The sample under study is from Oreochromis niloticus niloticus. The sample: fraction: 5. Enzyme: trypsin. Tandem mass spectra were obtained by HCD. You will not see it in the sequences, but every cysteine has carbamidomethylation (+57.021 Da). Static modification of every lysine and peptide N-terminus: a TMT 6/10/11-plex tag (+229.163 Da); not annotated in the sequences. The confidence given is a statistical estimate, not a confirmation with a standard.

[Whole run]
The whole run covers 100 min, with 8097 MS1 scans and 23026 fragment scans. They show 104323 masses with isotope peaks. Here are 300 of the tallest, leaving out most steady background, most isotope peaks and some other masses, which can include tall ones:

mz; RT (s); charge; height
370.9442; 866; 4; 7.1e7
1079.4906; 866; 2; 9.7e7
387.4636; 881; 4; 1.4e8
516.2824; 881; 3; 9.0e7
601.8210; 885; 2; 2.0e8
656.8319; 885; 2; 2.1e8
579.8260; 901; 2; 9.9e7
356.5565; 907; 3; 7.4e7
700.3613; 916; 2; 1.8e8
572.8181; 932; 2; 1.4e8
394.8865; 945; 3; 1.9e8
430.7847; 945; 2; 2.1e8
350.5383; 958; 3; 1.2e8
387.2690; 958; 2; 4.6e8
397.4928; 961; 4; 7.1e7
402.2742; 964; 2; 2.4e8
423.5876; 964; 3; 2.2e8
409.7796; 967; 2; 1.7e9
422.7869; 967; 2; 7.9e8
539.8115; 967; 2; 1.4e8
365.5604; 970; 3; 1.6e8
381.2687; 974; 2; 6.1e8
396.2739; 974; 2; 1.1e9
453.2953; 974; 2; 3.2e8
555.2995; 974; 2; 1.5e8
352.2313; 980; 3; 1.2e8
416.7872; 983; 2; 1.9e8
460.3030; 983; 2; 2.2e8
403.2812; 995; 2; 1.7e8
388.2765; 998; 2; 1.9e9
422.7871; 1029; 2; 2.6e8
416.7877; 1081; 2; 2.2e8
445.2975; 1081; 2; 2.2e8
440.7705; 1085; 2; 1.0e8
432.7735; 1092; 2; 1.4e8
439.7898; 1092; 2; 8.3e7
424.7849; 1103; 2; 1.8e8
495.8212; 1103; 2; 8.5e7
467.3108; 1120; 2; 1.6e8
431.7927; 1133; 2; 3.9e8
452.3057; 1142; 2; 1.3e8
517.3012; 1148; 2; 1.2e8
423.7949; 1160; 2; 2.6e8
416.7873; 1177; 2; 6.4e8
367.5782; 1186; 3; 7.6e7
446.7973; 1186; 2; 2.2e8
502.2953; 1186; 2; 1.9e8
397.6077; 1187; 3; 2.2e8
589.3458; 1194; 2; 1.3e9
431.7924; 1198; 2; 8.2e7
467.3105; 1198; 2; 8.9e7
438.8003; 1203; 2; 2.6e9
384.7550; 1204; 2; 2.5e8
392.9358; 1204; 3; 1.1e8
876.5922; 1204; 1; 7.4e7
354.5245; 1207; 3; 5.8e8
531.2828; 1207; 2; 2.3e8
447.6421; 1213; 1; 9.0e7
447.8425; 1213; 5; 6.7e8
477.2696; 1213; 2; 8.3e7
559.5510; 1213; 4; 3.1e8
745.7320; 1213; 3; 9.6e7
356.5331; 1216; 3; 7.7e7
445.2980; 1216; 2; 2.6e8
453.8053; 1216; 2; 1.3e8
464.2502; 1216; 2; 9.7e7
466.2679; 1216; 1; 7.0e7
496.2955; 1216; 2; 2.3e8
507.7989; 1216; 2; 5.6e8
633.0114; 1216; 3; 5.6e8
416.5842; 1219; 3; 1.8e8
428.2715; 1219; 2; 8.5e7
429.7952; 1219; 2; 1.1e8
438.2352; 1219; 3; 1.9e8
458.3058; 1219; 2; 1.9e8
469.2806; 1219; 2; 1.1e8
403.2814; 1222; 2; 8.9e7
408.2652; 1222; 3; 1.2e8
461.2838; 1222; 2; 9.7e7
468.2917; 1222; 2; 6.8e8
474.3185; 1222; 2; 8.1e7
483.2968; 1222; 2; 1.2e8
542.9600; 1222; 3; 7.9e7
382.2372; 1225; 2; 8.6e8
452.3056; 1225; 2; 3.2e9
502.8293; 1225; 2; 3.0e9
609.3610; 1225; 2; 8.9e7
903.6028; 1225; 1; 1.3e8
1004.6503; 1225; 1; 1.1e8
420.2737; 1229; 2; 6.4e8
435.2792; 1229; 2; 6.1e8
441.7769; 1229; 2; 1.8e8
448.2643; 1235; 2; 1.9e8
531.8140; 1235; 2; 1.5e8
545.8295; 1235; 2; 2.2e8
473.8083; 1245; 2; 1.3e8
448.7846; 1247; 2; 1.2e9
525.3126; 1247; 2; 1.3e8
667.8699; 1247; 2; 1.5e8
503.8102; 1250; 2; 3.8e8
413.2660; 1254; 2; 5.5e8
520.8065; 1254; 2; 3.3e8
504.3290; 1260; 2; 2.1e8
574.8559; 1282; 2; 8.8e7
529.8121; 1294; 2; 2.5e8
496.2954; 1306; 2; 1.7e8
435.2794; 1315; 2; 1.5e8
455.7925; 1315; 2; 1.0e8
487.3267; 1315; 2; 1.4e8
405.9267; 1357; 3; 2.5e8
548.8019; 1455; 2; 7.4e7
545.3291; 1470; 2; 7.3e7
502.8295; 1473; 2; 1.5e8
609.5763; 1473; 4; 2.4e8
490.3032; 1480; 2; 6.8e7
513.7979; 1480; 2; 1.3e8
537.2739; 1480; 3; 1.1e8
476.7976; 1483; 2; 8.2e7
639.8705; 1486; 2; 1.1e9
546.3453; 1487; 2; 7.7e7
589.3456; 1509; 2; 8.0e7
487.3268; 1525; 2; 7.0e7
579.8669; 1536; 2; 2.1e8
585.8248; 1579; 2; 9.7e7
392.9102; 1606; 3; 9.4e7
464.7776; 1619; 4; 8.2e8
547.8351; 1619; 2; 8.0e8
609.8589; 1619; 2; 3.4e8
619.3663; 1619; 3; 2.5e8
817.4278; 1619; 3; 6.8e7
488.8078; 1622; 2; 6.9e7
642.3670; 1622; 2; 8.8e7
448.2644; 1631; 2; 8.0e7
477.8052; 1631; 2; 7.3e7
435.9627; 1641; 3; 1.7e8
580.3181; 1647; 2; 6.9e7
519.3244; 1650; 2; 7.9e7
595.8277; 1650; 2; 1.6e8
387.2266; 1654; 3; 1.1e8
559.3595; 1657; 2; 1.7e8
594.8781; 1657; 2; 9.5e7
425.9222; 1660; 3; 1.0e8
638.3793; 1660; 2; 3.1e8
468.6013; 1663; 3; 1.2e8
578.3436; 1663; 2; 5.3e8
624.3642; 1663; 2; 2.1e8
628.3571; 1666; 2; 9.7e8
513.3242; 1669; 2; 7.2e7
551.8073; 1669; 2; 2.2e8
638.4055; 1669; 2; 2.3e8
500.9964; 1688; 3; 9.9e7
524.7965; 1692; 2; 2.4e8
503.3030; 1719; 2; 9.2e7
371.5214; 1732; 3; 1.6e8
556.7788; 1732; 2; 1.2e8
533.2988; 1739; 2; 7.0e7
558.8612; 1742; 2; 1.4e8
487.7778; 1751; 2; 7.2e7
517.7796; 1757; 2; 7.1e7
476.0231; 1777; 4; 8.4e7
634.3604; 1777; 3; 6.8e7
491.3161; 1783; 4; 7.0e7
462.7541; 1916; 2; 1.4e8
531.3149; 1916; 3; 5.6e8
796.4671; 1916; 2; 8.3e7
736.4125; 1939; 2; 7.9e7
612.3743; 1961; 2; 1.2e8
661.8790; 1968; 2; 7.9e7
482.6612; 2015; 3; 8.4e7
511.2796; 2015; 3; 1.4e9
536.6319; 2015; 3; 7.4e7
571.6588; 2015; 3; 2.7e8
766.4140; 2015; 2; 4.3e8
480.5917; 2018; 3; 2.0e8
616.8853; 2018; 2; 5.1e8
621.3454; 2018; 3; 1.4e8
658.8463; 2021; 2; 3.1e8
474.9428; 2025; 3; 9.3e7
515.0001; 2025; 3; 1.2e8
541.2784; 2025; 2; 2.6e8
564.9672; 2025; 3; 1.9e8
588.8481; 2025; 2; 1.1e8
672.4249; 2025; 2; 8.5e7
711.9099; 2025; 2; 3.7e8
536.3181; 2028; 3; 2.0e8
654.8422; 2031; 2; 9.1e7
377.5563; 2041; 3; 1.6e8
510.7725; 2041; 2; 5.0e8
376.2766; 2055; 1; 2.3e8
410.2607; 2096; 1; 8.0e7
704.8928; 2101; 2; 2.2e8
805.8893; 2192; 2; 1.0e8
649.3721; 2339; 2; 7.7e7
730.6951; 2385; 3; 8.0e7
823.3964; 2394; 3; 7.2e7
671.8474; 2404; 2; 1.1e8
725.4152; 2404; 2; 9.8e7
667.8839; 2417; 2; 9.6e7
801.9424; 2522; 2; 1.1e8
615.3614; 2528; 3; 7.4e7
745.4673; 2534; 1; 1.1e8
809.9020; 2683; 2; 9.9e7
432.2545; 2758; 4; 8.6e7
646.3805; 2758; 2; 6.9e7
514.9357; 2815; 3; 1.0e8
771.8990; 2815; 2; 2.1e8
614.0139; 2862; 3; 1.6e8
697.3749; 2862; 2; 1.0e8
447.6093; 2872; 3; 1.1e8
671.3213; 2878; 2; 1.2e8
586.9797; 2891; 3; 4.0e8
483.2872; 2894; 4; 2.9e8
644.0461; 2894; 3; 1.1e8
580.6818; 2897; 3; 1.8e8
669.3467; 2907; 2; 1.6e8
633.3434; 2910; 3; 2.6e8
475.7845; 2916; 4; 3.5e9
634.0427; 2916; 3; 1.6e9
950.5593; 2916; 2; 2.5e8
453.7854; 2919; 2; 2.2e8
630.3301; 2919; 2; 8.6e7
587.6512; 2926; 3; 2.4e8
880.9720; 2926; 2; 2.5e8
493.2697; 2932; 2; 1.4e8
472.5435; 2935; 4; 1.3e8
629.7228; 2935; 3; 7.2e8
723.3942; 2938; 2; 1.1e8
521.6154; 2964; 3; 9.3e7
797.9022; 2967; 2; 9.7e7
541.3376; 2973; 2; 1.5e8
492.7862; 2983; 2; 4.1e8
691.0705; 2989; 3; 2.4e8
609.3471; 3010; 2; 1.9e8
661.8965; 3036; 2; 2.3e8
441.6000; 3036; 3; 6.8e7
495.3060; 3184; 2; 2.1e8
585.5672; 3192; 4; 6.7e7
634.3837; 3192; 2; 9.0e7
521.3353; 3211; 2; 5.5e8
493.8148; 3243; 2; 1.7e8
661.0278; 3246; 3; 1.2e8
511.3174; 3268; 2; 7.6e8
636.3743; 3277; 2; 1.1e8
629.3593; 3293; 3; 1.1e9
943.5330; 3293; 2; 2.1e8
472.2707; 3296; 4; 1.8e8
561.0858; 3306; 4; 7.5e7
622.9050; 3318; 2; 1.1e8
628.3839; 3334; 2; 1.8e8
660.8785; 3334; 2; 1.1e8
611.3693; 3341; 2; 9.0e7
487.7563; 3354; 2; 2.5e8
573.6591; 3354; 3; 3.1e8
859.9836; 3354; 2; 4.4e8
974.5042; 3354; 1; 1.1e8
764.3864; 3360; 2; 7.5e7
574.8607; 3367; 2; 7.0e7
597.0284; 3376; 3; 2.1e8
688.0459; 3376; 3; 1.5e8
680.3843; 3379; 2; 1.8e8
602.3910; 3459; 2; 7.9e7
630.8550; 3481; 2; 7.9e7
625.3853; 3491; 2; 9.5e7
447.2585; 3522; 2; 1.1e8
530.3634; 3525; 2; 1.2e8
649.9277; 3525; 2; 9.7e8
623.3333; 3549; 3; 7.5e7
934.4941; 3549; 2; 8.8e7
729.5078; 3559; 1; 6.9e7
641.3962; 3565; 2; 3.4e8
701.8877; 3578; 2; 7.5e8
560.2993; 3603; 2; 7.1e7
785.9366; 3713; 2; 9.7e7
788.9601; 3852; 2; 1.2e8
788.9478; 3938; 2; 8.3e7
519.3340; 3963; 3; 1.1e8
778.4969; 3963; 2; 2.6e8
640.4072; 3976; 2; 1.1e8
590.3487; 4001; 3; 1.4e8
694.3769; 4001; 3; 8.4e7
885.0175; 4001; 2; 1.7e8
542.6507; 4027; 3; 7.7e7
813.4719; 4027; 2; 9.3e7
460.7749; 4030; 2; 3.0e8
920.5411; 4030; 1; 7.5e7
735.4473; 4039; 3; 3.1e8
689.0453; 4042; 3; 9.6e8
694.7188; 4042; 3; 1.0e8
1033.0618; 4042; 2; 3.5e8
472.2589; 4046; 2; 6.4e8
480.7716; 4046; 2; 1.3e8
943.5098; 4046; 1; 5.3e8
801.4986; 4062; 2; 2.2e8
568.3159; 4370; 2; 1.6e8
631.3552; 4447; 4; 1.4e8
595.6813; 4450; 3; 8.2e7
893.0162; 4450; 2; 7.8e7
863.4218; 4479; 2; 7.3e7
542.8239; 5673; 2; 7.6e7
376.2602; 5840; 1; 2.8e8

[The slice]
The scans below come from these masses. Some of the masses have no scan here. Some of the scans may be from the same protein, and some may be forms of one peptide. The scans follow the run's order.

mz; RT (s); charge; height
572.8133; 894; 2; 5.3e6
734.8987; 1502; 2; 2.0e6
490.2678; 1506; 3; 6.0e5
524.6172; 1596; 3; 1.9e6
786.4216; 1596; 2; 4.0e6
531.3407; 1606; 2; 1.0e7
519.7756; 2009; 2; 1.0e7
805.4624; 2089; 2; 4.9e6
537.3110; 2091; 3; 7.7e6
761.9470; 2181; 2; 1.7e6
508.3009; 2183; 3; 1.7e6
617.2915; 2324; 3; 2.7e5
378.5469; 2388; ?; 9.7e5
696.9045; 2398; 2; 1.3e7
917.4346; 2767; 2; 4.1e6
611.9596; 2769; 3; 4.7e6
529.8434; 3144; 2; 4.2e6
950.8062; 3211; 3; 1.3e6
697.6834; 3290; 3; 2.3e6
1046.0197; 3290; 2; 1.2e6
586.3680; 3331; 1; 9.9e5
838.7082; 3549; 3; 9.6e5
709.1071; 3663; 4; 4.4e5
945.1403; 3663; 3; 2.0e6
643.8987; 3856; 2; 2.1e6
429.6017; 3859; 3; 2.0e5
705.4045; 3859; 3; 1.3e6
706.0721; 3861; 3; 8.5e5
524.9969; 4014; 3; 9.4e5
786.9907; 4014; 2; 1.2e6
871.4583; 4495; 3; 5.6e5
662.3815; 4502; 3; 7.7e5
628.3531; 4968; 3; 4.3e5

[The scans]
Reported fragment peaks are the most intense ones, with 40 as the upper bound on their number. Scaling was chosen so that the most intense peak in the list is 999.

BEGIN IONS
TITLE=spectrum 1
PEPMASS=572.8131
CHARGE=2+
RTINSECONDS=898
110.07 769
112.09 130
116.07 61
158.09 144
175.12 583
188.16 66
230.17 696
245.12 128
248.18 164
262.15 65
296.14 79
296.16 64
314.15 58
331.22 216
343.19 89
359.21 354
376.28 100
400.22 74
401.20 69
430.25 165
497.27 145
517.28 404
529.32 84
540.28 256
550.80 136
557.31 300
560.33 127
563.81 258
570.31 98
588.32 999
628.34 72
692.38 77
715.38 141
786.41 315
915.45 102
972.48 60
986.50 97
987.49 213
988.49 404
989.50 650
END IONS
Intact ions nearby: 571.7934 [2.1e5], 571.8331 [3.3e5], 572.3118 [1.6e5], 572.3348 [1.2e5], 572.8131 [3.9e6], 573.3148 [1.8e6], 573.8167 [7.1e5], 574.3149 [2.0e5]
Assignment: EASAPPTSR 99%
Source protein: Nucleolar GTP-binding protein 1 (GTPBP4, I3KMI2)
Fragment assignments: 112.09 = R-NH3 immonium, 158.09 = y1-NH3, 175.12 = y1, 230.17 = intact tag, 245.12 = y2-NH3, 262.15 = y2, 296.16 = int PPT, 331.22 = a1, 359.21 = b1, 430.25 = b2, 517.28 = b3, 540.28 = y5-NH3, 557.31 = y5, 560.33 = a4, 563.81 = p-H2O++, 570.31 = b4-H2O, 588.32 = b4, 628.34 = y6, 715.38 = y7, 786.41 = y8

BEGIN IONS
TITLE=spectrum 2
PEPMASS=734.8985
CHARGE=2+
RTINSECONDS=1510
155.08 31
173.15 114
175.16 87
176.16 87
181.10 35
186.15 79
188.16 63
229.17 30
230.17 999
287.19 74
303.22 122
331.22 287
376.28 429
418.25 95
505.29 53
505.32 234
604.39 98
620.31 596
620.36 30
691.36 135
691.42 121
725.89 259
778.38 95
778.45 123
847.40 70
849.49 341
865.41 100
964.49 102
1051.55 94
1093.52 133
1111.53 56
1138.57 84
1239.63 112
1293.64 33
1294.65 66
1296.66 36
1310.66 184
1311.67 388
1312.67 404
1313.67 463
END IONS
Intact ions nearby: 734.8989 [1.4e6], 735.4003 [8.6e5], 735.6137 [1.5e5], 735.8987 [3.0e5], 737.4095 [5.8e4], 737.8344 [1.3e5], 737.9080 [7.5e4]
Assignment: TSSDASSVEK 99%
Source protein: Exportin-1 (XPO1, A0A669DL01)
Fragment assignments: 230.17 = intact tag, 303.22 = a1, 331.22 = b1, 376.28 = y1, 418.25 = b2, 505.29 = b3, 505.32 = y2, 604.39 = y3, 620.31 = b4, 691.36 = b5, 691.42 = y4, 725.89 = p-H2O++, 778.38 = b6, 778.45 = y5, 847.40 = b7-H2O, 849.49 = y6, 865.41 = b7, 964.49 = b8, 1051.55 = y8, 1093.52 = b9, 1138.57 = y9

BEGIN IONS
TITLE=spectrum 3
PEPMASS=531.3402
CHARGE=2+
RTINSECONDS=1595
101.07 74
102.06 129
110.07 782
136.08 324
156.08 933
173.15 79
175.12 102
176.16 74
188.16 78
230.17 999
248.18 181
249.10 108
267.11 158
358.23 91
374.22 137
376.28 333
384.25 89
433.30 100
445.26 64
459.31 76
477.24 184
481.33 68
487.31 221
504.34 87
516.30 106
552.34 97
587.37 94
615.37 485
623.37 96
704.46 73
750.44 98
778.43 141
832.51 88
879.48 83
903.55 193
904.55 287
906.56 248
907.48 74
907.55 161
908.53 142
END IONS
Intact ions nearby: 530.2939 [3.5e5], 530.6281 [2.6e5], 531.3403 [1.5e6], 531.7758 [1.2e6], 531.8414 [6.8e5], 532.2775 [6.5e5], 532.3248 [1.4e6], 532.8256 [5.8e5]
Assignment: SGAAIGK 80%
Source protein: Protein AMBP (ambp, I3J7Q1), if the peptide is right
Fragment assignments: 230.17 = intact tag, 374.22 = b2, 376.28 = y1, 433.30 = y2, 445.26 = b3, 516.30 = b4

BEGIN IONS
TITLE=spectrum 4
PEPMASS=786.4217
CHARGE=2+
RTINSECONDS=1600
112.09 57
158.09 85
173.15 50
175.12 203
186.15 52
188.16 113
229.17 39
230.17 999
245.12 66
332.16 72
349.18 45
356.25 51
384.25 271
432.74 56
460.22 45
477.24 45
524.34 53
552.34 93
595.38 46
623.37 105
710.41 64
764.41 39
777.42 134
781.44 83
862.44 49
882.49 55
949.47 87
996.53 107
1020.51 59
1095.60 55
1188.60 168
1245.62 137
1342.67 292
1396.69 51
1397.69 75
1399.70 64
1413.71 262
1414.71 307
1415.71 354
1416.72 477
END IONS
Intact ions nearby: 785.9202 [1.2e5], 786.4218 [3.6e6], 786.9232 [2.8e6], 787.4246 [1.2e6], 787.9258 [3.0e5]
Assignment: PGPAASATNVGASSR 99%
Source protein: Protein transport protein Sec61 subunit beta (SEC61B, A0A669EEB3)
Fragment assignments: 112.09 = R-NH3 immonium, 158.09 = y1-NH3, 175.12 = y1, 230.17 = intact tag, 245.12 = y2-NH3, 332.16 = y3-NH3, 349.18 = y3, 356.25 = a2, 384.25 = b2, 460.22 = y5-NH3, 477.24 = y5, 524.34 = a4, 552.34 = b4, 595.38 = a5, 623.37 = b5, 710.41 = b6, 777.42 = p-H2O++, 781.44 = b7, 862.44 = y9, 882.49 = b8, 949.47 = y10, 996.53 = b9, 1020.51 = y11, 1095.60 = b10, 1188.60 = y13, 1245.62 = y14

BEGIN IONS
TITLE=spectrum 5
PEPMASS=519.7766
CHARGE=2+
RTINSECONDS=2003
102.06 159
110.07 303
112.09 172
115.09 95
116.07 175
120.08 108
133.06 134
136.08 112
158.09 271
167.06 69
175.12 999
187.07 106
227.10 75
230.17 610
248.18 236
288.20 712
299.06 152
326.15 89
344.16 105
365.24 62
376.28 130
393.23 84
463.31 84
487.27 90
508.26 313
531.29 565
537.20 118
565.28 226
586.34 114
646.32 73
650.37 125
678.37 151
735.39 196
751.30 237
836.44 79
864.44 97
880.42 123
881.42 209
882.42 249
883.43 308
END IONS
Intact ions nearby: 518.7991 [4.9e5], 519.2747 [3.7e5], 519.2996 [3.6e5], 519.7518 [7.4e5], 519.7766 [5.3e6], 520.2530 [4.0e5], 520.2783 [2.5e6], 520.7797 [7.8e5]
Assignment: YDGLGER 99%
Source protein: Ependymin (LOC100699761, I3KPN7)
Fragment assignments: 102.06 = E immonium, 112.09 = R-NH3 immonium, 136.08 = Y immonium, 158.09 = y1-NH3, 175.12 = y1, 230.17 = intact tag, 344.16 = y3-NH3, 365.24 = a1, 393.23 = b1, 508.26 = b2, 531.29 = y5, 565.28 = b3, 646.32 = y6, 650.37 = a4, 678.37 = b4, 735.39 = b5, 836.44 = a6, 864.44 = b6

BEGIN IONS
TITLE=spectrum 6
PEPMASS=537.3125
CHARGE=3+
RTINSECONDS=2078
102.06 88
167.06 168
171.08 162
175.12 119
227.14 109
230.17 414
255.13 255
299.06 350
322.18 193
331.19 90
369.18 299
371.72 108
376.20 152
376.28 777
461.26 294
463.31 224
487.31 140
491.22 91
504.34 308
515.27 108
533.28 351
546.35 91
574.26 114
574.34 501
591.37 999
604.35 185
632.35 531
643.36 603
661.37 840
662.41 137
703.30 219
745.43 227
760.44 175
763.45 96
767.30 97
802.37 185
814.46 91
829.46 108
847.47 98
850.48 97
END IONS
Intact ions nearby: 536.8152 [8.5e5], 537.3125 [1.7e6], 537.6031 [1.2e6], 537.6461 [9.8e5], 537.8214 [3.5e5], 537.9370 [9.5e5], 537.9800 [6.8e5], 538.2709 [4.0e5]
Assignment: SGSLSVSTASQK 99%
Source protein: Ependymin (LOC100699761, I3KPN7)
Fragment assignments: 230.17 = intact tag, 376.28 = y1, 461.26 = b3, 487.31 = y2-NH3, 504.34 = y2, 546.35 = a4, 574.34 = b4, 591.37 = y3, 643.36 = b5-H2O, 661.37 = b5, 662.41 = y4, 760.44 = b6, 763.45 = y5, 829.46 = b7-H2O, 847.47 = b7, 850.48 = y6

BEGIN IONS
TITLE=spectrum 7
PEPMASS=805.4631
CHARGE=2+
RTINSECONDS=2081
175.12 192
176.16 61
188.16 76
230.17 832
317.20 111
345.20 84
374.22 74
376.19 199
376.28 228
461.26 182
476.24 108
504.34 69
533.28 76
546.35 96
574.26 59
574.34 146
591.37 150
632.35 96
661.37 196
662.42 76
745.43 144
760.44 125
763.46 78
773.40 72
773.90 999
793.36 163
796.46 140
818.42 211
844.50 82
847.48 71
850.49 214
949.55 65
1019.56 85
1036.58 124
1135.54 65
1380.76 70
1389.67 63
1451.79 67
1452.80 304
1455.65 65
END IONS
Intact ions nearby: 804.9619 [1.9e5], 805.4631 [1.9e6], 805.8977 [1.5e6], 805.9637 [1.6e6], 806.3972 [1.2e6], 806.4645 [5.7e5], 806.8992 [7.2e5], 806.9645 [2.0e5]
Same neutral mass as scan 6, in a different charge state and at about the same time. Recurring here: that scan's b5, b6, b7, y1, y2, y3, y5 and y6.
Assignment: SGSLSVSTASQK 99%
Source protein: Ependymin (LOC100699761, I3KPN7)
Fragment assignments: 230.17 = intact tag, 317.20 = b1, 374.22 = b2, 376.28 = y1, 461.26 = b3, 504.34 = y2, 546.35 = a4, 574.34 = b4, 591.37 = y3, 661.37 = b5, 760.44 = b6, 763.46 = y5, 796.46 = p-H2O++, 847.48 = b7, 850.49 = y6, 949.55 = y7, 1019.56 = b9, 1036.58 = y8

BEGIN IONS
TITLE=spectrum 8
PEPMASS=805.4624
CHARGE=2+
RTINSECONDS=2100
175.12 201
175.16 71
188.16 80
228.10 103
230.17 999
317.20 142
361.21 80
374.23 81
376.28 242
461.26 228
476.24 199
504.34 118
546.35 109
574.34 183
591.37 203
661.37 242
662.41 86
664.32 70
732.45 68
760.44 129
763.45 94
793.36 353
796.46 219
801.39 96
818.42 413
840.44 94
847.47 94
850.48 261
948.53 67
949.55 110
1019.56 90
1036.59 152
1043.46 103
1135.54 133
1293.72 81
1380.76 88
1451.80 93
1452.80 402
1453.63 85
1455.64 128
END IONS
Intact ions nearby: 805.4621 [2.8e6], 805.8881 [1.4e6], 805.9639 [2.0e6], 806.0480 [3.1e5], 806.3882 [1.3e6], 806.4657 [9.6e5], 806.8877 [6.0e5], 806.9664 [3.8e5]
The same precursor as scan 7 and at about the same time. The peaks in common include that scan's b9, y1, y2, y3, y5, y6, y7 and y8.
Assignment: SGSLSVSTASQK 99%
Source protein: Ependymin (LOC100699761, I3KPN7)
Fragment assignments: 230.17 = intact tag, 317.20 = b1, 374.23 = b2, 376.28 = y1, 461.26 = b3, 504.34 = y2, 546.35 = a4, 574.34 = b4, 591.37 = y3, 661.37 = b5, 732.45 = a6, 760.44 = b6, 763.45 = y5, 796.46 = p-H2O++, 847.47 = b7, 850.48 = y6, 948.53 = b8, 949.55 = y7, 1019.56 = b9, 1036.59 = y8, 1293.72 = y11

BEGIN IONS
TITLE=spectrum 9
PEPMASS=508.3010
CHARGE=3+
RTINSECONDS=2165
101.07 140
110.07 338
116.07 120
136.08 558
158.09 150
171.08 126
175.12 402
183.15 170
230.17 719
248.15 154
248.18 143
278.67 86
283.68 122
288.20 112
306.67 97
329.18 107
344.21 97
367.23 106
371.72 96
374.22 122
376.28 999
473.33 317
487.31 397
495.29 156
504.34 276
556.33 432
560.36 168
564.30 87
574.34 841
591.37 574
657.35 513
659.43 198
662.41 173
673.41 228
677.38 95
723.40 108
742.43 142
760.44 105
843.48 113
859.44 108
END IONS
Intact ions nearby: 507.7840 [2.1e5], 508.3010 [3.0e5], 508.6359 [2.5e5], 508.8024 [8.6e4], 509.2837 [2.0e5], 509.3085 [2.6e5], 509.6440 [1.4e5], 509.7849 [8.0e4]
Relative to scan 8, this peptide measures about 87.03 Da lighter. Recurring here: that scan's y1, y2 and y3. Shifted by that mass: scan 8's b3 to 374.22 (b2 here), b4 to 487.31 (b3 here), b5 to 574.34 (b4 here), b6 to 673.41 (b5 here), b7 to 760.44 (b6 here).
Assignment: GSLSVSTASQK 99%
Source protein: Ependymin (LOC100699761, I3KPN7)
Fragment assignments: 101.07 = Q immonium, 230.17 = intact tag, 374.22 = b2, 376.28 = y1, 487.31 = b3, 504.34 = y2, 556.33 = b4-H2O, 574.34 = b4, 591.37 = y3, 662.41 = y4, 673.41 = b5, 742.43 = b6-H2O, 760.44 = b6, 843.48 = b7-H2O

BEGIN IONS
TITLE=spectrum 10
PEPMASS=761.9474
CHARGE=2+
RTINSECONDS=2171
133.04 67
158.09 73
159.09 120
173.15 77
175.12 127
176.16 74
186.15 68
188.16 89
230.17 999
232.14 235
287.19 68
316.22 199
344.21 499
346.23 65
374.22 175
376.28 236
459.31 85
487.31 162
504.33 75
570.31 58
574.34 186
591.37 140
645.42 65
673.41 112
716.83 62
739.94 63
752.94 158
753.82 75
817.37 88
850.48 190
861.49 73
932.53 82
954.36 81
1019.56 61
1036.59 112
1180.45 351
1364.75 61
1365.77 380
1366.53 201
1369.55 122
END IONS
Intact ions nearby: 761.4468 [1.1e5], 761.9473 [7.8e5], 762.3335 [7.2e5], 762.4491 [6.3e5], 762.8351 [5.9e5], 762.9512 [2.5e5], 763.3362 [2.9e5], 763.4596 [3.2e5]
The same neutral mass as scan 9, in a different charge state and at about the same time. Recurring here: scan 9's b2, b3, b4, b5, y1, y2 and y3.
Assignment: GSLSVSTASQK 99%
Source protein: Ependymin (LOC100699761, I3KPN7)
Fragment assignments: 230.17 = intact tag, 287.19 = b1, 346.23 = a2, 374.22 = b2, 376.28 = y1, 459.31 = a3, 487.31 = b3, 504.33 = y2, 574.34 = b4, 591.37 = y3, 645.42 = a5, 673.41 = b5, 752.94 = p-H2O++, 850.48 = y6, 861.49 = b7, 932.53 = b8, 1019.56 = b9, 1036.59 = y8

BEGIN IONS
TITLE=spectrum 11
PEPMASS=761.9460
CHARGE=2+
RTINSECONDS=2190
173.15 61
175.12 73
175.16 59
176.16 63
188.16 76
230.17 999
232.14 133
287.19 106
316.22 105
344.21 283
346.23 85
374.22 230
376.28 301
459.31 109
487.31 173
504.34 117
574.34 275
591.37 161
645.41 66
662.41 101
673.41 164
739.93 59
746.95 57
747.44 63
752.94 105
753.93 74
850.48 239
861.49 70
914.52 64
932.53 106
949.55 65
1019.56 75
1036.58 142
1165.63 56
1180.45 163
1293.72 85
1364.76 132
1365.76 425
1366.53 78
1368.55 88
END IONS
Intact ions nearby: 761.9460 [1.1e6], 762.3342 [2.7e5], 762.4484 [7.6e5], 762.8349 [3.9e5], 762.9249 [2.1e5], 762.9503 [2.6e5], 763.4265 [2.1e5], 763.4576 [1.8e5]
The same precursor as scan 10 and at about the same time. Shared peaks include scan 10's b7, b8, b9, y1, y2, y3, y6 and y8.
Assignment: GSLSVSTASQK 99%
Source protein: Ependymin (LOC100699761, I3KPN7)
Fragment assignments: 230.17 = intact tag, 287.19 = b1, 346.23 = a2, 374.22 = b2, 376.28 = y1, 459.31 = a3, 487.31 = b3, 504.34 = y2, 574.34 = b4, 591.37 = y3, 645.41 = a5, 662.41 = y4, 673.41 = b5, 752.94 = p-H2O++, 850.48 = y6, 861.49 = b7, 914.52 = b8-H2O, 932.53 = b8, 949.55 = y7, 1019.56 = b9, 1036.58 = y8

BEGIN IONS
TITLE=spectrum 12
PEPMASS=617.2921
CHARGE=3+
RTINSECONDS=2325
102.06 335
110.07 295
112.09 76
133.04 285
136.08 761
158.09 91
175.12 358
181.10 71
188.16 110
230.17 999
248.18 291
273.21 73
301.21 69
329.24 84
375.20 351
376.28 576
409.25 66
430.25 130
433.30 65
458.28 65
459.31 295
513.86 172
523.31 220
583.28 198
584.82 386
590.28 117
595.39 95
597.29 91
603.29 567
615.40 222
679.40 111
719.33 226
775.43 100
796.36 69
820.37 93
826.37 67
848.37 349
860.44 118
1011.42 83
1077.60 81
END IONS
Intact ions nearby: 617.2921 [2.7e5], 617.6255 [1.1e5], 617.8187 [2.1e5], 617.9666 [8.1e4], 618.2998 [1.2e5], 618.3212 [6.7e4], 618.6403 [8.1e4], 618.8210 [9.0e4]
Assignment: AECEEYCGVM(ox)K 99%
Source protein: Protein AMBP (ambp, I3J7Q1)
Fragment assignments: 102.06 = E immonium, 133.04 = C(cam) immonium, 136.08 = Y immonium, 230.17 = intact tag, 273.21 = a1, 301.21 = b1, 376.28 = y1, 430.25 = b2, 459.31 = y2-CH4SO, 523.31 = y2, 590.28 = b3, 615.40 = y4-CH4SO, 679.40 = y4, 719.33 = b4, 775.43 = y5-CH4SO, 820.37 = a5, 848.37 = b5, 1011.42 = b6

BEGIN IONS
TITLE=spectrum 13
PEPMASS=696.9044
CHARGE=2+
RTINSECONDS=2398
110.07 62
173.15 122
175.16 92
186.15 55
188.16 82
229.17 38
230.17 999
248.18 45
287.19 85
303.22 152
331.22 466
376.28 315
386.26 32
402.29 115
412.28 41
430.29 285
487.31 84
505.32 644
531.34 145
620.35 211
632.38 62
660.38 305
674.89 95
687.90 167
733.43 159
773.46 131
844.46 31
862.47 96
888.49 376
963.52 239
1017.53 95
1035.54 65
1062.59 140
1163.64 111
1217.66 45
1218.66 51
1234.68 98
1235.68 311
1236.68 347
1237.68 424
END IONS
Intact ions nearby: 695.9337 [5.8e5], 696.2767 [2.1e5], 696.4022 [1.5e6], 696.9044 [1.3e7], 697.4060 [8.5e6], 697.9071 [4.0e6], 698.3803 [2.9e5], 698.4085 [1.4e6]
Assignment: TVTEIDEK 99%
Source protein: Proteasome activator complex subunit 3 (PSME3, I3KPF7)
Fragment assignments: 230.17 = intact tag, 303.22 = a1, 331.22 = b1, 376.28 = y1, 402.29 = a2, 412.28 = b2-H2O, 430.29 = b2, 487.31 = y2-H2O, 505.32 = y2, 531.34 = b3, 620.35 = y3, 632.38 = a4, 660.38 = b4, 687.90 = p-H2O++, 733.43 = y4, 773.46 = b5, 844.46 = y5-H2O, 862.47 = y5, 888.49 = b6, 963.52 = y6, 1017.53 = b7, 1062.59 = y7

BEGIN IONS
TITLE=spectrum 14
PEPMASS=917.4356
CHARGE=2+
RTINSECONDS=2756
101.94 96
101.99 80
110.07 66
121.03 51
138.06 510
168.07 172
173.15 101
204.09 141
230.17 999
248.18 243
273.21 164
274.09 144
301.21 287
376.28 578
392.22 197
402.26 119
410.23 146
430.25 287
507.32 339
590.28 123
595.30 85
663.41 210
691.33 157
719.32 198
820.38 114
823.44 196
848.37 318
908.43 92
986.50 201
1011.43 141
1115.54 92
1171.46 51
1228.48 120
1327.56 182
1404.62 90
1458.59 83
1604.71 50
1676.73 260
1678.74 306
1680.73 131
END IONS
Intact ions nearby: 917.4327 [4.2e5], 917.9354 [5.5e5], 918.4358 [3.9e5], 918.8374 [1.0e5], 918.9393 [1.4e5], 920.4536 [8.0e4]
Against scan 12, the neutral mass is about 16.00 Da lighter. Shared peaks include scan 12's b1, b2, b3, b4, b5, b6 and y1. Moved by the same mass: scan 12's y2 to 507.32, y4 to 663.41.
Assignment: AECEEYCGVMK 99%
Source protein: Protein AMBP (ambp, I3J7Q1)
Fragment assignments: 230.17 = intact tag, 273.21 = a1, 301.21 = b1, 376.28 = y1, 402.26 = a2, 430.25 = b2, 507.32 = y2, 590.28 = b3, 663.41 = y4, 691.33 = a4, 719.32 = b4, 820.38 = a5, 823.44 = y5, 848.37 = b5, 908.43 = p-H2O++, 986.50 = y6, 1011.43 = b6, 1115.54 = y7, 1171.46 = b7, 1228.48 = b8, 1327.56 = b9, 1404.62 = y9, 1458.59 = b10

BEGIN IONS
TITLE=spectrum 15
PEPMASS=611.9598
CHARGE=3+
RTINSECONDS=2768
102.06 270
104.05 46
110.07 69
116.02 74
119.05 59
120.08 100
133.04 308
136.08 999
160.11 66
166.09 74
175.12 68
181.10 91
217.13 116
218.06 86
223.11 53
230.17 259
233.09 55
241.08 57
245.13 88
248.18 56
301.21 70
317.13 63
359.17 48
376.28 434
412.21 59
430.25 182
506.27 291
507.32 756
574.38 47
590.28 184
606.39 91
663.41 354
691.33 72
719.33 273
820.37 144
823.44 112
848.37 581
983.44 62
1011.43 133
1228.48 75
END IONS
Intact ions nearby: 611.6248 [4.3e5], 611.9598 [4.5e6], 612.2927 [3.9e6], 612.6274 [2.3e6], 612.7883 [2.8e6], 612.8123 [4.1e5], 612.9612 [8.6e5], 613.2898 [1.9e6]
The same neutral mass as scan 14, at another charge and at about the same time. The peaks in common include scan 14's b4, b5, b6, b8, y1, y2, y4 and y5.
Assignment: AECEEYCGVMK 99%
Source protein: Protein AMBP (ambp, I3J7Q1)
Fragment assignments: 102.06 = E immonium, 104.05 = M immonium, 133.04 = C(cam) immonium, 136.08 = Y immonium, 218.06 = int CG, 230.17 = intact tag, 301.21 = b1, 317.13 = int CGV, 376.28 = y1, 430.25 = b2, 507.32 = y2, 590.28 = b3, 606.39 = y3, 663.41 = y4, 691.33 = a4, 719.33 = b4, 820.37 = a5, 823.44 = y5, 848.37 = b5, 983.44 = a6, 1011.43 = b6, 1228.48 = b8

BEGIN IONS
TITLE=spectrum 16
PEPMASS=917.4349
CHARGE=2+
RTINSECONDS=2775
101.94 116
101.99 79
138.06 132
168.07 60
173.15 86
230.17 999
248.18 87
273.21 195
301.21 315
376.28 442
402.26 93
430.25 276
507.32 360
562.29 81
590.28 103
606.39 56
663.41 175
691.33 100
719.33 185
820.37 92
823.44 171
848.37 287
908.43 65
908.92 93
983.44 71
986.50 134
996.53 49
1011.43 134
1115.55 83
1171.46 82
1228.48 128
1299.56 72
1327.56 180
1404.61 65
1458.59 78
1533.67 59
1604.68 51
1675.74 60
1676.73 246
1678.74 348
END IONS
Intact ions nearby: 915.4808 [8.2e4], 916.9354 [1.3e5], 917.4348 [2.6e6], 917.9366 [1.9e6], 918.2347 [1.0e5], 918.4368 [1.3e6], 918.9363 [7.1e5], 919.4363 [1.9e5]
Same precursor as scan 14 and at about the same time. Recurring here: scan 14's b10, y1, y2, y4, y5, y6, y7 and y9.
Assignment: AECEEYCGVMK 99%
Source protein: Protein AMBP (ambp, I3J7Q1)
Fragment assignments: 230.17 = intact tag, 273.21 = a1, 301.21 = b1, 376.28 = y1, 402.26 = a2, 430.25 = b2, 507.32 = y2, 562.29 = a3, 590.28 = b3, 606.39 = y3, 663.41 = y4, 691.33 = a4, 719.33 = b4, 820.37 = a5, 823.44 = y5, 848.37 = b5, 908.43 = p-H2O++, 908.92 = p-NH3++, 983.44 = a6, 986.50 = y6, 1011.43 = b6, 1115.55 = y7, 1171.46 = b7, 1228.48 = b8, 1299.56 = a9, 1327.56 = b9, 1404.61 = y9, 1458.59 = b10, 1533.67 = y10

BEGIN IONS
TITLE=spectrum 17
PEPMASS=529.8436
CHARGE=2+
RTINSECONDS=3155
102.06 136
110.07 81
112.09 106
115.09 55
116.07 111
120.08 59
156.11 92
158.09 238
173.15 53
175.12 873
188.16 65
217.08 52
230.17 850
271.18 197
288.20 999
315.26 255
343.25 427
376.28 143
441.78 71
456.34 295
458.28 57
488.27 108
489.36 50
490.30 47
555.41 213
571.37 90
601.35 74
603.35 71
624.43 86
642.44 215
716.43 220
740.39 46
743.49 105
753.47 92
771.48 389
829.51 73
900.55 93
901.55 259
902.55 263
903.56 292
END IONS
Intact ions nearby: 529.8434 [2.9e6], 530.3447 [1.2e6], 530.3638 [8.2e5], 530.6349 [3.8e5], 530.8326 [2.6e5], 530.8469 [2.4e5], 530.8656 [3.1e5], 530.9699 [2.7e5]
Assignment: IIVSELR 99%
Source protein: Proteasome activator complex subunit 3 (PSME3, I3KPF7)
Fragment assignments: 102.06 = E immonium, 112.09 = R-NH3 immonium, 158.09 = y1-NH3, 175.12 = y1, 217.08 = int SE, 230.17 = intact tag, 271.18 = y2-NH3, 288.20 = y2, 315.26 = a1, 343.25 = b1, 456.34 = b2, 555.41 = b3, 603.35 = y5, 624.43 = b4-H2O, 642.44 = b4, 716.43 = y6, 743.49 = a5, 753.47 = b5-H2O, 771.48 = b5

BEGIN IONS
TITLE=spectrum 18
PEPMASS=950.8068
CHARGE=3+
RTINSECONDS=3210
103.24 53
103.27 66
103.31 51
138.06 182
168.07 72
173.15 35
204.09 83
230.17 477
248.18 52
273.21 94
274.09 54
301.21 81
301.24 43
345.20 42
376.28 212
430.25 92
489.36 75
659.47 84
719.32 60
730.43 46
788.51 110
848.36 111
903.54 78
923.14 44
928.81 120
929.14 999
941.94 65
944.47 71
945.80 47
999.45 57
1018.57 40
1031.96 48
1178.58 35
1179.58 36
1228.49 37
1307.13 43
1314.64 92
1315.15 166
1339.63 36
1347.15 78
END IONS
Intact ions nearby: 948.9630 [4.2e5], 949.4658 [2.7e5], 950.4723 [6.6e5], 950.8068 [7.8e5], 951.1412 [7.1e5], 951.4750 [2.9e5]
Assignment: AECEEYCGVM(ox)KDDEGLLK as its M+1 isotope 99%
Source protein: Protein AMBP (ambp, I3J7Q1)
Fragment assignments: 230.17 = intact tag, 273.21 = a1, 301.21 = b1, 376.28 = y1, 430.25 = b2, 489.36 = y2, 659.47 = y4, 719.32 = b4, 788.51 = y5, 848.36 = b5, 903.54 = y6, 929.14 = p-CH4SO+++, 944.47 = p-H2O+++, 1018.57 = y7, 1228.49 = b8

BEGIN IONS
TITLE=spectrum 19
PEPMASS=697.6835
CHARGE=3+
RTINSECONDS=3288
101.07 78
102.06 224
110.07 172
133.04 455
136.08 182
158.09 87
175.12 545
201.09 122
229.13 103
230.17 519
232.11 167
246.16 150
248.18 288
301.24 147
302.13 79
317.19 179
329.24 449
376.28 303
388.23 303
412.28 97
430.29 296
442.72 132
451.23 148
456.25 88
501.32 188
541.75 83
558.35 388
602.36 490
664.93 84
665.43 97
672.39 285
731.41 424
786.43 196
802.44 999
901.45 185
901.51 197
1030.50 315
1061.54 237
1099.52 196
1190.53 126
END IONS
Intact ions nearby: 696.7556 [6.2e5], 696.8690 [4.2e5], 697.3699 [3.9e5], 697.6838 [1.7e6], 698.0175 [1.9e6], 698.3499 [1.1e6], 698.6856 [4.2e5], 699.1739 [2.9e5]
Assignment: VTQNNDECVAETLAAAR 99%
Source protein: Selenoprotein J (LOC100690235, I3KES1)
Fragment assignments: 101.07 = Q immonium, 102.06 = E immonium, 133.04 = C(cam) immonium, 158.09 = y1-NH3, 175.12 = y1, 201.09 = int AE, 229.13 = y2-NH3, 230.17 = intact tag, 246.16 = y2, 301.24 = a1, 302.13 = int AET, 317.19 = y3, 329.24 = b1, 388.23 = y4, 412.28 = b2-H2O, 430.29 = b2, 501.32 = y5, 558.35 = b3, 602.36 = y6, 672.39 = b4, 731.41 = y7, 786.43 = b5, 802.44 = y8, 901.45 = b6, 901.51 = y9, 1030.50 = b7, 1061.54 = y10, 1190.53 = b8

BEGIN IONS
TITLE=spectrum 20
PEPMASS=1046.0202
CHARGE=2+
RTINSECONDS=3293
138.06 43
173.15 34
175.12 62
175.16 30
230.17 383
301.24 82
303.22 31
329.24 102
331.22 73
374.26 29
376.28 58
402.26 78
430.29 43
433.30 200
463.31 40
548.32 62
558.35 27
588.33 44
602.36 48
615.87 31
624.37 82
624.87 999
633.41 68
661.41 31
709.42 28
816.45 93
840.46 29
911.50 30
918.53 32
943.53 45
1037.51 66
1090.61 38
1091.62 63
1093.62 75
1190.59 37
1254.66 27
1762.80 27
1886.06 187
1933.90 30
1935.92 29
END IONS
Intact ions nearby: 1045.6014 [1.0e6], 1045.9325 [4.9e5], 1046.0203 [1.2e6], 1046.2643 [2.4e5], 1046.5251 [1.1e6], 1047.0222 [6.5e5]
Same neutral mass as scan 19, in a different charge state and at about the same time. The peaks in common include scan 19's b1, b2, b3, y1 and y6.
Assignment: VTQNNDECVAETLAAAR 90%
Source protein: Selenoprotein J (LOC100690235, I3KES1)
Fragment assignments: 175.12 = y1, 230.17 = intact tag, 301.24 = a1, 329.24 = b1, 430.29 = b2, 558.35 = b3, 602.36 = y6, 1037.51 = p-NH3++, 1190.59 = y11, 1762.80 = y16

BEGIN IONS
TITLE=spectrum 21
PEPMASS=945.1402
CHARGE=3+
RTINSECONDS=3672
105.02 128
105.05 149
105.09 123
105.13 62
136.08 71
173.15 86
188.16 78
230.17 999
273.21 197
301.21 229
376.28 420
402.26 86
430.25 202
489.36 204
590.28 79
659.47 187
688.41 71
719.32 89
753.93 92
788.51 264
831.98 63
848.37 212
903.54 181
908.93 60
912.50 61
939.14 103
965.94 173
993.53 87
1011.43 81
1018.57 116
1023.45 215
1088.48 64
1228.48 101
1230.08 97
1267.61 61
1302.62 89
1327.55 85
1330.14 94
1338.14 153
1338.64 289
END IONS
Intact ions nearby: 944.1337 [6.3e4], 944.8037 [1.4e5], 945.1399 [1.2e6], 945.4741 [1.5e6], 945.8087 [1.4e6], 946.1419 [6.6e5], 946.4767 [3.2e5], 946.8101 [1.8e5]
Relative to scan 15, this peptide measures about 999.54 Da heavier. Recurring here: that scan's b1, b2, b3, b4, b5, b6, b8 and y1.
Assignment: AECEEYCGVMKDDEGLLK 99%
Source protein: Protein AMBP (ambp, I3J7Q1)
Fragment assignments: 136.08 = Y immonium, 230.17 = intact tag, 273.21 = a1, 301.21 = b1, 376.28 = y1, 402.26 = a2, 430.25 = b2, 489.36 = y2, 590.28 = b3, 659.47 = y4, 688.41 = y8++, 719.32 = b4, 753.93 = y9++, 788.51 = y5, 831.98 = y11++, 848.37 = b5, 903.54 = y6, 939.14 = p-H2O+++, 965.94 = b12++, 993.53 = y13++, 1011.43 = b6, 1018.57 = y7, 1023.45 = b13++, 1228.48 = b8, 1327.55 = b9

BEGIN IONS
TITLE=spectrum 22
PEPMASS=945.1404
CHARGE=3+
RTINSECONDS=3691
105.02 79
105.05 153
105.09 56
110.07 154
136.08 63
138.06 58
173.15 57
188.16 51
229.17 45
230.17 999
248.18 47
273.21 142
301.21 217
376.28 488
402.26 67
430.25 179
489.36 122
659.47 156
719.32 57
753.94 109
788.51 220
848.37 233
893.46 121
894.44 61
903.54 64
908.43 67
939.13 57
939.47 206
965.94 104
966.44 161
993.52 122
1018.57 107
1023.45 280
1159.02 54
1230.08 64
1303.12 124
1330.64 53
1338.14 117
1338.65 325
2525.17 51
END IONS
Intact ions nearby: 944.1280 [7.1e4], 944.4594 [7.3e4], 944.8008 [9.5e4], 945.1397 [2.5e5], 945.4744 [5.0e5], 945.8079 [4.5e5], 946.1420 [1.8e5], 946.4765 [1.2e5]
Same precursor as scan 21 and at about the same time. Shared peaks include scan 21's y1, y2, y4, y5, y6, y7, y9++ and y13++.
Assignment: AECEEYCGVMKDDEGLLK 99%
Source protein: Protein AMBP (ambp, I3J7Q1)
Fragment assignments: 136.08 = Y immonium, 230.17 = intact tag, 273.21 = a1, 301.21 = b1, 376.28 = y1, 402.26 = a2, 430.25 = b2, 489.36 = y2, 659.47 = y4, 719.32 = b4, 753.94 = y9++, 788.51 = y5, 848.37 = b5, 903.54 = y6, 908.43 = b11++, 939.13 = p-H2O+++, 939.47 = p-NH3+++, 965.94 = b12++, 966.44 = b12++ isotope, 993.52 = y13++, 1018.57 = y7, 1023.45 = b13++

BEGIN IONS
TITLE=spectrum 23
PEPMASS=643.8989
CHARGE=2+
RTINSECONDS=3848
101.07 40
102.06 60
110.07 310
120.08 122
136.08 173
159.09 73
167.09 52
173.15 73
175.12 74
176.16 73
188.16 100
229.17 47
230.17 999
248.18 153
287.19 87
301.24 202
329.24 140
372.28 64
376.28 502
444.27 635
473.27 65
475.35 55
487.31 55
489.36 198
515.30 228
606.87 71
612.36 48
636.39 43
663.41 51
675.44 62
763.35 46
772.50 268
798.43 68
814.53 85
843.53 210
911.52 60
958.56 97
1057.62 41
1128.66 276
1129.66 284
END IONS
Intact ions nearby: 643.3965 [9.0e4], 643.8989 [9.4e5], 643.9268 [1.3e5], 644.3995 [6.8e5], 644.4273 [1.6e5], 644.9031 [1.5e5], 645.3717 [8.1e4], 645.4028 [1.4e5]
Assignment: VDAPWLK 99%
Source protein: D-amino-acid oxidase (DAO, I3K6Y8)
Fragment assignments: 159.09 = W immonium, 230.17 = intact tag, 301.24 = a1, 329.24 = b1, 376.28 = y1, 444.27 = b2, 487.31 = a3, 489.36 = y2, 515.30 = b3, 612.36 = b4, 675.44 = y3, 772.50 = y4, 798.43 = b5, 843.53 = y5, 911.52 = b6, 958.56 = y6

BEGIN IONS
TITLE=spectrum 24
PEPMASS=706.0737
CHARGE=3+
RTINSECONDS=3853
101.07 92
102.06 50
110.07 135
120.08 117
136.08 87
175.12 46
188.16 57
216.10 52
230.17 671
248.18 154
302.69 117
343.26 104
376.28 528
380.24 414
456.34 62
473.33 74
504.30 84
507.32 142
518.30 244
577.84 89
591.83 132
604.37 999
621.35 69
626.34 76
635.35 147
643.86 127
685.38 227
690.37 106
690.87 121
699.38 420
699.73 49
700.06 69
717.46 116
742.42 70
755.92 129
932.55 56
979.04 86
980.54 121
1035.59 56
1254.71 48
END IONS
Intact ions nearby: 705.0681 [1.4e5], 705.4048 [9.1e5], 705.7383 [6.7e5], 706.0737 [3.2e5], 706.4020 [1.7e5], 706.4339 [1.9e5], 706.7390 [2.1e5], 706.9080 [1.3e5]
Assignment: GKDFEFSQLPMK as its M+2 isotope 99%
Source protein: Signal recognition particle receptor subunit beta (srprb, A0A669BVA7)
Fragment assignments: 101.07 = Q immonium, 102.06 = E immonium, 120.08 = F immonium, 216.10 = int SQ, 230.17 = intact tag, 302.69 = y3++, 376.28 = y1, 380.24 = b3++, 507.32 = y2, 518.30 = b5++, 591.83 = b6++, 604.37 = y3, 626.34 = b7-H2O++, 635.35 = b7++, 690.37 = b8-H2O++, 690.87 = b8-H2O++ isotope, 699.38 = b8++, 699.73 = p-NH3+++, 700.06 = p-NH3+++ isotope, 717.46 = y4, 755.92 = b9++, 932.55 = y6, 1035.59 = b5

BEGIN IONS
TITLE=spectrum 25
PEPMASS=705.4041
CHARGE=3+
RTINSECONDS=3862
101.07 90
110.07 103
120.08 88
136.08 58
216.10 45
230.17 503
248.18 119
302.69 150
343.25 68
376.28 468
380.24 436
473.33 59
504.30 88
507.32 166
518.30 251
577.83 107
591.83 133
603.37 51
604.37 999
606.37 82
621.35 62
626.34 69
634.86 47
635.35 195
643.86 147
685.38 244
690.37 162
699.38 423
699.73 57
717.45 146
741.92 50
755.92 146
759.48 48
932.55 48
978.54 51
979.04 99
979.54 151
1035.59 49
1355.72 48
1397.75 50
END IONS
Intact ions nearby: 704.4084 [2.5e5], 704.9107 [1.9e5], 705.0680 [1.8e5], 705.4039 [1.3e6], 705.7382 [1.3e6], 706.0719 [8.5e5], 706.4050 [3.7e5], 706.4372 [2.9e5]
Assignment: GKDFEFSQLPMK 99%
Source protein: Signal recognition particle receptor subunit beta (srprb, A0A669BVA7)
Fragment assignments: 101.07 = Q immonium, 120.08 = F immonium, 216.10 = int SQ, 230.17 = intact tag, 302.69 = y3++, 376.28 = y1, 380.24 = b3++, 507.32 = y2, 518.30 = b5++, 591.83 = b6++, 604.37 = y3, 626.34 = b7-H2O++, 635.35 = b7++, 690.37 = b8-H2O++, 699.38 = b8++, 699.73 = p-NH3+++, 717.45 = y4, 755.92 = b9++, 759.48 = b3, 932.55 = y6, 1035.59 = b5, 1355.72 = y9, 1397.75 = b8

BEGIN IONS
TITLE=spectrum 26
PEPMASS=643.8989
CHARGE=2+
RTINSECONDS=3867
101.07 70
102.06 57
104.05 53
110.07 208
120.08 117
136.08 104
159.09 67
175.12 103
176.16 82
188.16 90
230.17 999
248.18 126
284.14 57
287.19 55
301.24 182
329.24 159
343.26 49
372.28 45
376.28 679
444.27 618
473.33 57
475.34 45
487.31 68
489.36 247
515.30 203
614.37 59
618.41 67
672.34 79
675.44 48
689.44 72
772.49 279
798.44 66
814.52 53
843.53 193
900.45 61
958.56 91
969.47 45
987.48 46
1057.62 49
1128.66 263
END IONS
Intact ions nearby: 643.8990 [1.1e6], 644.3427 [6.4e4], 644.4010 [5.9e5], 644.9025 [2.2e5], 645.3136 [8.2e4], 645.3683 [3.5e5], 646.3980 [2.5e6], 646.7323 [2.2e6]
The same precursor as scan 23 and at about the same time. The peaks in common include scan 23's b3, b5, y1, y2, y3, y4, y5 and y6.
Assignment: VDAPWLK 99%
Source protein: D-amino-acid oxidase (DAO, I3K6Y8)
Fragment assignments: 159.09 = W immonium, 230.17 = intact tag, 284.14 = int PW, 301.24 = a1, 329.24 = b1, 376.28 = y1, 444.27 = b2, 487.31 = a3, 489.36 = y2, 515.30 = b3, 675.44 = y3, 772.49 = y4, 798.44 = b5, 843.53 = y5, 958.56 = y6

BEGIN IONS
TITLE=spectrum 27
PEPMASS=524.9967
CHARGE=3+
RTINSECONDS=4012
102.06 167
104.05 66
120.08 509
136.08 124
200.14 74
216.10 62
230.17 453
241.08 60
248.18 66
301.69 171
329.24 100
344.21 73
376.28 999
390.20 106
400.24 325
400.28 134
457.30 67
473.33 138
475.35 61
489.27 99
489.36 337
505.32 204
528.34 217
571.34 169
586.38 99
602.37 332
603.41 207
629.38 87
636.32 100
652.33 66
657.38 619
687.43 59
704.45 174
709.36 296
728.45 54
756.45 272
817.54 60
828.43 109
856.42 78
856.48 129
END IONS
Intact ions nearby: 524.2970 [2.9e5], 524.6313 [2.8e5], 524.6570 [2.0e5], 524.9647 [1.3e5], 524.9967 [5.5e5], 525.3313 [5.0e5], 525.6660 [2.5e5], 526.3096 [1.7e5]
Assignment: VAQEVLTNLK 99%
Source protein: a variant or close relative of Exportin-1 (XPO1, A0A669DL01)
Fragment assignments: 102.06 = E immonium, 216.10 = int TN, 230.17 = intact tag, 329.24 = b1, 344.21 = y4-NH3++, 376.28 = y1, 400.28 = b2, 489.36 = y2, 528.34 = b3, 586.38 = y3-NH3, 629.38 = a4, 657.38 = b4, 687.43 = y4-NH3, 704.45 = y4, 728.45 = a5, 756.45 = b5, 817.54 = y5

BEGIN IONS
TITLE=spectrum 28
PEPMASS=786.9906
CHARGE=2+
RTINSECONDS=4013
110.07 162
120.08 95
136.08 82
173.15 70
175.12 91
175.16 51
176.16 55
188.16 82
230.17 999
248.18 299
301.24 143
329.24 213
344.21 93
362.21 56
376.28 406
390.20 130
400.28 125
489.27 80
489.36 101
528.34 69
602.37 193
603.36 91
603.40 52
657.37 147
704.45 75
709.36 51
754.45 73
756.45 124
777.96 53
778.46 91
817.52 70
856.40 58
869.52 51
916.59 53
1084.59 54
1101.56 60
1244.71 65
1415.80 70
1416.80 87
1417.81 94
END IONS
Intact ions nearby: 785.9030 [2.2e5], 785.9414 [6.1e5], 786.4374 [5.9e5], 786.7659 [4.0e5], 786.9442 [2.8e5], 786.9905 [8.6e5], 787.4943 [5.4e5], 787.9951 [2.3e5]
The same neutral mass as scan 27, in a different charge state and at about the same time. Recurring here: scan 27's b1, b2, b3, b5, y1, y2 and y4.
Assignment: VAQEVLTNLK 99%
Source protein: a variant or close relative of Exportin-1 (XPO1, A0A669DL01)
Fragment assignments: 230.17 = intact tag, 301.24 = a1, 329.24 = b1, 376.28 = y1, 400.28 = b2, 489.36 = y2, 528.34 = b3, 603.40 = y3, 704.45 = y4, 756.45 = b5

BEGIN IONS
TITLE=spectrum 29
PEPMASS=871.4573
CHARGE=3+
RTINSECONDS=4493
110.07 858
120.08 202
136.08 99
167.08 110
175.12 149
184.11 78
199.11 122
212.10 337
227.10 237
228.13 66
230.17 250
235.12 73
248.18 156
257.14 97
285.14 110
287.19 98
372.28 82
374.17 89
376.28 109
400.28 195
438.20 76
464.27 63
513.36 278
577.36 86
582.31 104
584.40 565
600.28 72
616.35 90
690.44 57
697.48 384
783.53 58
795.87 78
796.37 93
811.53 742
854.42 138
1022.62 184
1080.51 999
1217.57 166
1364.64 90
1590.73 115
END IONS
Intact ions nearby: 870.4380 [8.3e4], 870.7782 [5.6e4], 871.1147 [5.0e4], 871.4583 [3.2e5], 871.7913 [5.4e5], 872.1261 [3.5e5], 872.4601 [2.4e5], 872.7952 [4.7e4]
Assignment: GILALNPNPEFHPESANPFYR 99%
Source protein: Selenoprotein J (LOC100690235, I3KES1)
Fragment assignments: 110.07 = H immonium, 120.08 = F immonium, 136.08 = Y immonium, 175.12 = y1, 184.11 = int NP-CO, 199.11 = int PE-CO, 212.10 = int NP, 227.10 = int PE, 228.13 = int LN, 230.17 = intact tag, 235.12 = int HP, 257.14 = int FH-CO, 285.14 = int FH, 287.19 = b1, 372.28 = a2, 374.17 = int PEF, 400.28 = b2, 438.20 = int PNPE, 513.36 = b3, 582.31 = y4, 584.40 = b4, 600.28 = y10-H2O++, 697.48 = b5, 783.53 = a6, 795.87 = y13++, 796.37 = y13++ isotope, 811.53 = b6, 854.42 = y7, 1022.62 = b8, 1080.51 = y9, 1217.57 = y10, 1364.64 = y11, 1590.73 = y13

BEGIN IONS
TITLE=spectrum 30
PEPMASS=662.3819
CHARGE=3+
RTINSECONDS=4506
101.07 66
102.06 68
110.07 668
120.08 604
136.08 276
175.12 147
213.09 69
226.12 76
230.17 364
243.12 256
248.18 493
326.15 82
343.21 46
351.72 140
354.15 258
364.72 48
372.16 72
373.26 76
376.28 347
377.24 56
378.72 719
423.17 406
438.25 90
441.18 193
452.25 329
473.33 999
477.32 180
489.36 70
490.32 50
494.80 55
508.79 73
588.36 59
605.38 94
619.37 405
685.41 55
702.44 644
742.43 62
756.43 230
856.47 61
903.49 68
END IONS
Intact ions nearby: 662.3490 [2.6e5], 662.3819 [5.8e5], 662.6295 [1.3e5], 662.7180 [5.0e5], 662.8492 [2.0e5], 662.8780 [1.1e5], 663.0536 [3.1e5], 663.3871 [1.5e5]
Assignment: FLEHFILNGPDPK 99%
Source protein: Selenoprotein J (LOC100690235, I3KES1)
Fragment assignments: 102.06 = E immonium, 110.07 = H immonium, 120.08 = F immonium, 213.09 = int PD, 230.17 = intact tag, 343.21 = y4++, 376.28 = y1, 377.24 = b1, 378.72 = b4++, 452.25 = b5++, 473.33 = y2, 490.32 = b2, 508.79 = b6++, 588.36 = y3, 619.37 = b3, 685.41 = y4, 742.43 = y5, 756.43 = b4, 856.47 = y6, 903.49 = b5

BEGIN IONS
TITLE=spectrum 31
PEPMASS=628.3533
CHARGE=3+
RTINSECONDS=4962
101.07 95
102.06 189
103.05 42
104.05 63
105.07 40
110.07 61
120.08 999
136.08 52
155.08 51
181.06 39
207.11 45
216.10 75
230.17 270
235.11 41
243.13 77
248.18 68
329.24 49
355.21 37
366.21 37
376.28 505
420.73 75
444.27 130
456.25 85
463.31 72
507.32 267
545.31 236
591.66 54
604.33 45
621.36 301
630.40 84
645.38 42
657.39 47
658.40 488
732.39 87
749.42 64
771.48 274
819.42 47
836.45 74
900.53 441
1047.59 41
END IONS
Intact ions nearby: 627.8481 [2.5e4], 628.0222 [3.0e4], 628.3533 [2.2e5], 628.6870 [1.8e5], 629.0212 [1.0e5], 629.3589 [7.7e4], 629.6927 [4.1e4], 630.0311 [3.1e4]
Assignment: VDTILEFSQNMK 99%
Source protein: a variant or close relative of Exportin-1 (XPO1, A0A669DL01)
Fragment assignments: 101.07 = Q immonium, 102.06 = E immonium, 104.05 = M immonium, 120.08 = F immonium, 207.11 = int FS-CO, 216.10 = int SQ, 230.17 = intact tag, 235.11 = int FS, 243.13 = int LE, 329.24 = b1, 376.28 = y1, 444.27 = b2, 507.32 = y2, 545.31 = b3, 604.33 = y3-NH3, 621.36 = y3, 630.40 = a4, 658.40 = b4, 732.39 = y4-NH3, 749.42 = y4, 771.48 = b5, 819.42 = y5-NH3, 836.45 = y5, 900.53 = b6, 1047.59 = b7

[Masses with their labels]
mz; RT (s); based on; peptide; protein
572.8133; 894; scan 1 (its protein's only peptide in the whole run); EASAPPTSR; GTPBP4 (rests on one peptide)
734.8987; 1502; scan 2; TSSDASSVEK; XPO1
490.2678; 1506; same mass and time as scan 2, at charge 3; TSSDASSVEK; XPO1
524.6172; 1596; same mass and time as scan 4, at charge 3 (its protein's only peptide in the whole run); PGPAASATNVGASSR; SEC61B (rests on one peptide)
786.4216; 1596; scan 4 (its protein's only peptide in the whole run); PGPAASATNVGASSR; SEC61B (rests on one peptide)
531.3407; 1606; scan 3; SGAAIGK (uncertain); ambp, if the peptide is right
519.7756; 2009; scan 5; YDGLGER; Ependymin (I3KPN7)
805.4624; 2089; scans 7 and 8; SGSLSVSTASQK; Ependymin (I3KPN7)
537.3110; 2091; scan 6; SGSLSVSTASQK; Ependymin (I3KPN7)
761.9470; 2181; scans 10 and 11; GSLSVSTASQK; Ependymin (I3KPN7)
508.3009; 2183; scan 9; GSLSVSTASQK; Ependymin (I3KPN7)
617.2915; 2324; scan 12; AECEEYCGVM(ox)K; ambp
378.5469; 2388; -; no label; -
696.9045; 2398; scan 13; TVTEIDEK; PSME3
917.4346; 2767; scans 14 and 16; AECEEYCGVMK; ambp
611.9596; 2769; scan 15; AECEEYCGVMK; ambp
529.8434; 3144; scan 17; IIVSELR; PSME3
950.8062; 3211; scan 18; AECEEYCGVM(ox)KDDEGLLK as its M+1 isotope; ambp
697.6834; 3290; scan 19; VTQNNDECVAETLAAAR; Selenoprotein J (I3KES1)
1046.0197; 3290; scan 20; VTQNNDECVAETLAAAR; Selenoprotein J (I3KES1)
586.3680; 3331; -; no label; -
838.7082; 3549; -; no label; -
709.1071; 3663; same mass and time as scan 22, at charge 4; AECEEYCGVMKDDEGLLK; ambp
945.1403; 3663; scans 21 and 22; AECEEYCGVMKDDEGLLK; ambp
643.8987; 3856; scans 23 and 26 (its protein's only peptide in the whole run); VDAPWLK; DAO (rests on one peptide)
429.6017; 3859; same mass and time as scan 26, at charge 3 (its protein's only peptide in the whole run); VDAPWLK; DAO (rests on one peptide)
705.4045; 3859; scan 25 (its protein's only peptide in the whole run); GKDFEFSQLPMK; srprb (rests on one peptide)
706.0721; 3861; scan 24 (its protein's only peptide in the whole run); GKDFEFSQLPMK as its M+2 isotope; srprb (rests on one peptide)
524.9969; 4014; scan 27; VAQEVLTNLK; a variant or close relative of XPO1
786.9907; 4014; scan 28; VAQEVLTNLK; a variant or close relative of XPO1
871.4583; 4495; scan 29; GILALNPNPEFHPESANPFYR; Selenoprotein J (I3KES1)
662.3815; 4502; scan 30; FLEHFILNGPDPK; Selenoprotein J (I3KES1)
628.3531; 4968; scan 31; VDTILEFSQNMK; a variant or close relative of XPO1

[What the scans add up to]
- Scans 2, 27, 28 and 31: 3 peptides of Exportin-1 (XPO1, A0A669DL01) or of its close relatives.
- Scans 5, 6, 7, 8, 9, 10 and 11: 3 peptides of Ependymin (LOC100699761, I3KPN7). These scans cover residues 45-56 and 65-71 of its 229 residues.
- Scans 12, 14, 15, 16, 18, 21 and 22: 2 peptides of Protein AMBP (ambp, I3J7Q1). These scans cover residues 335-352 of its 354 residues. Scan 3 may belong here too.
- Scans 13 and 17: 2 peptides of Proteasome activator complex subunit 3 (PSME3, I3KPF7). These scans cover residues 207-214 and 221-227 of its 256 residues.
- Scans 19, 20, 29 and 30: 3 peptides of Selenoprotein J (LOC100690235, I3KES1). These scans cover residues 35-55 and 175-204 of its 332 residues.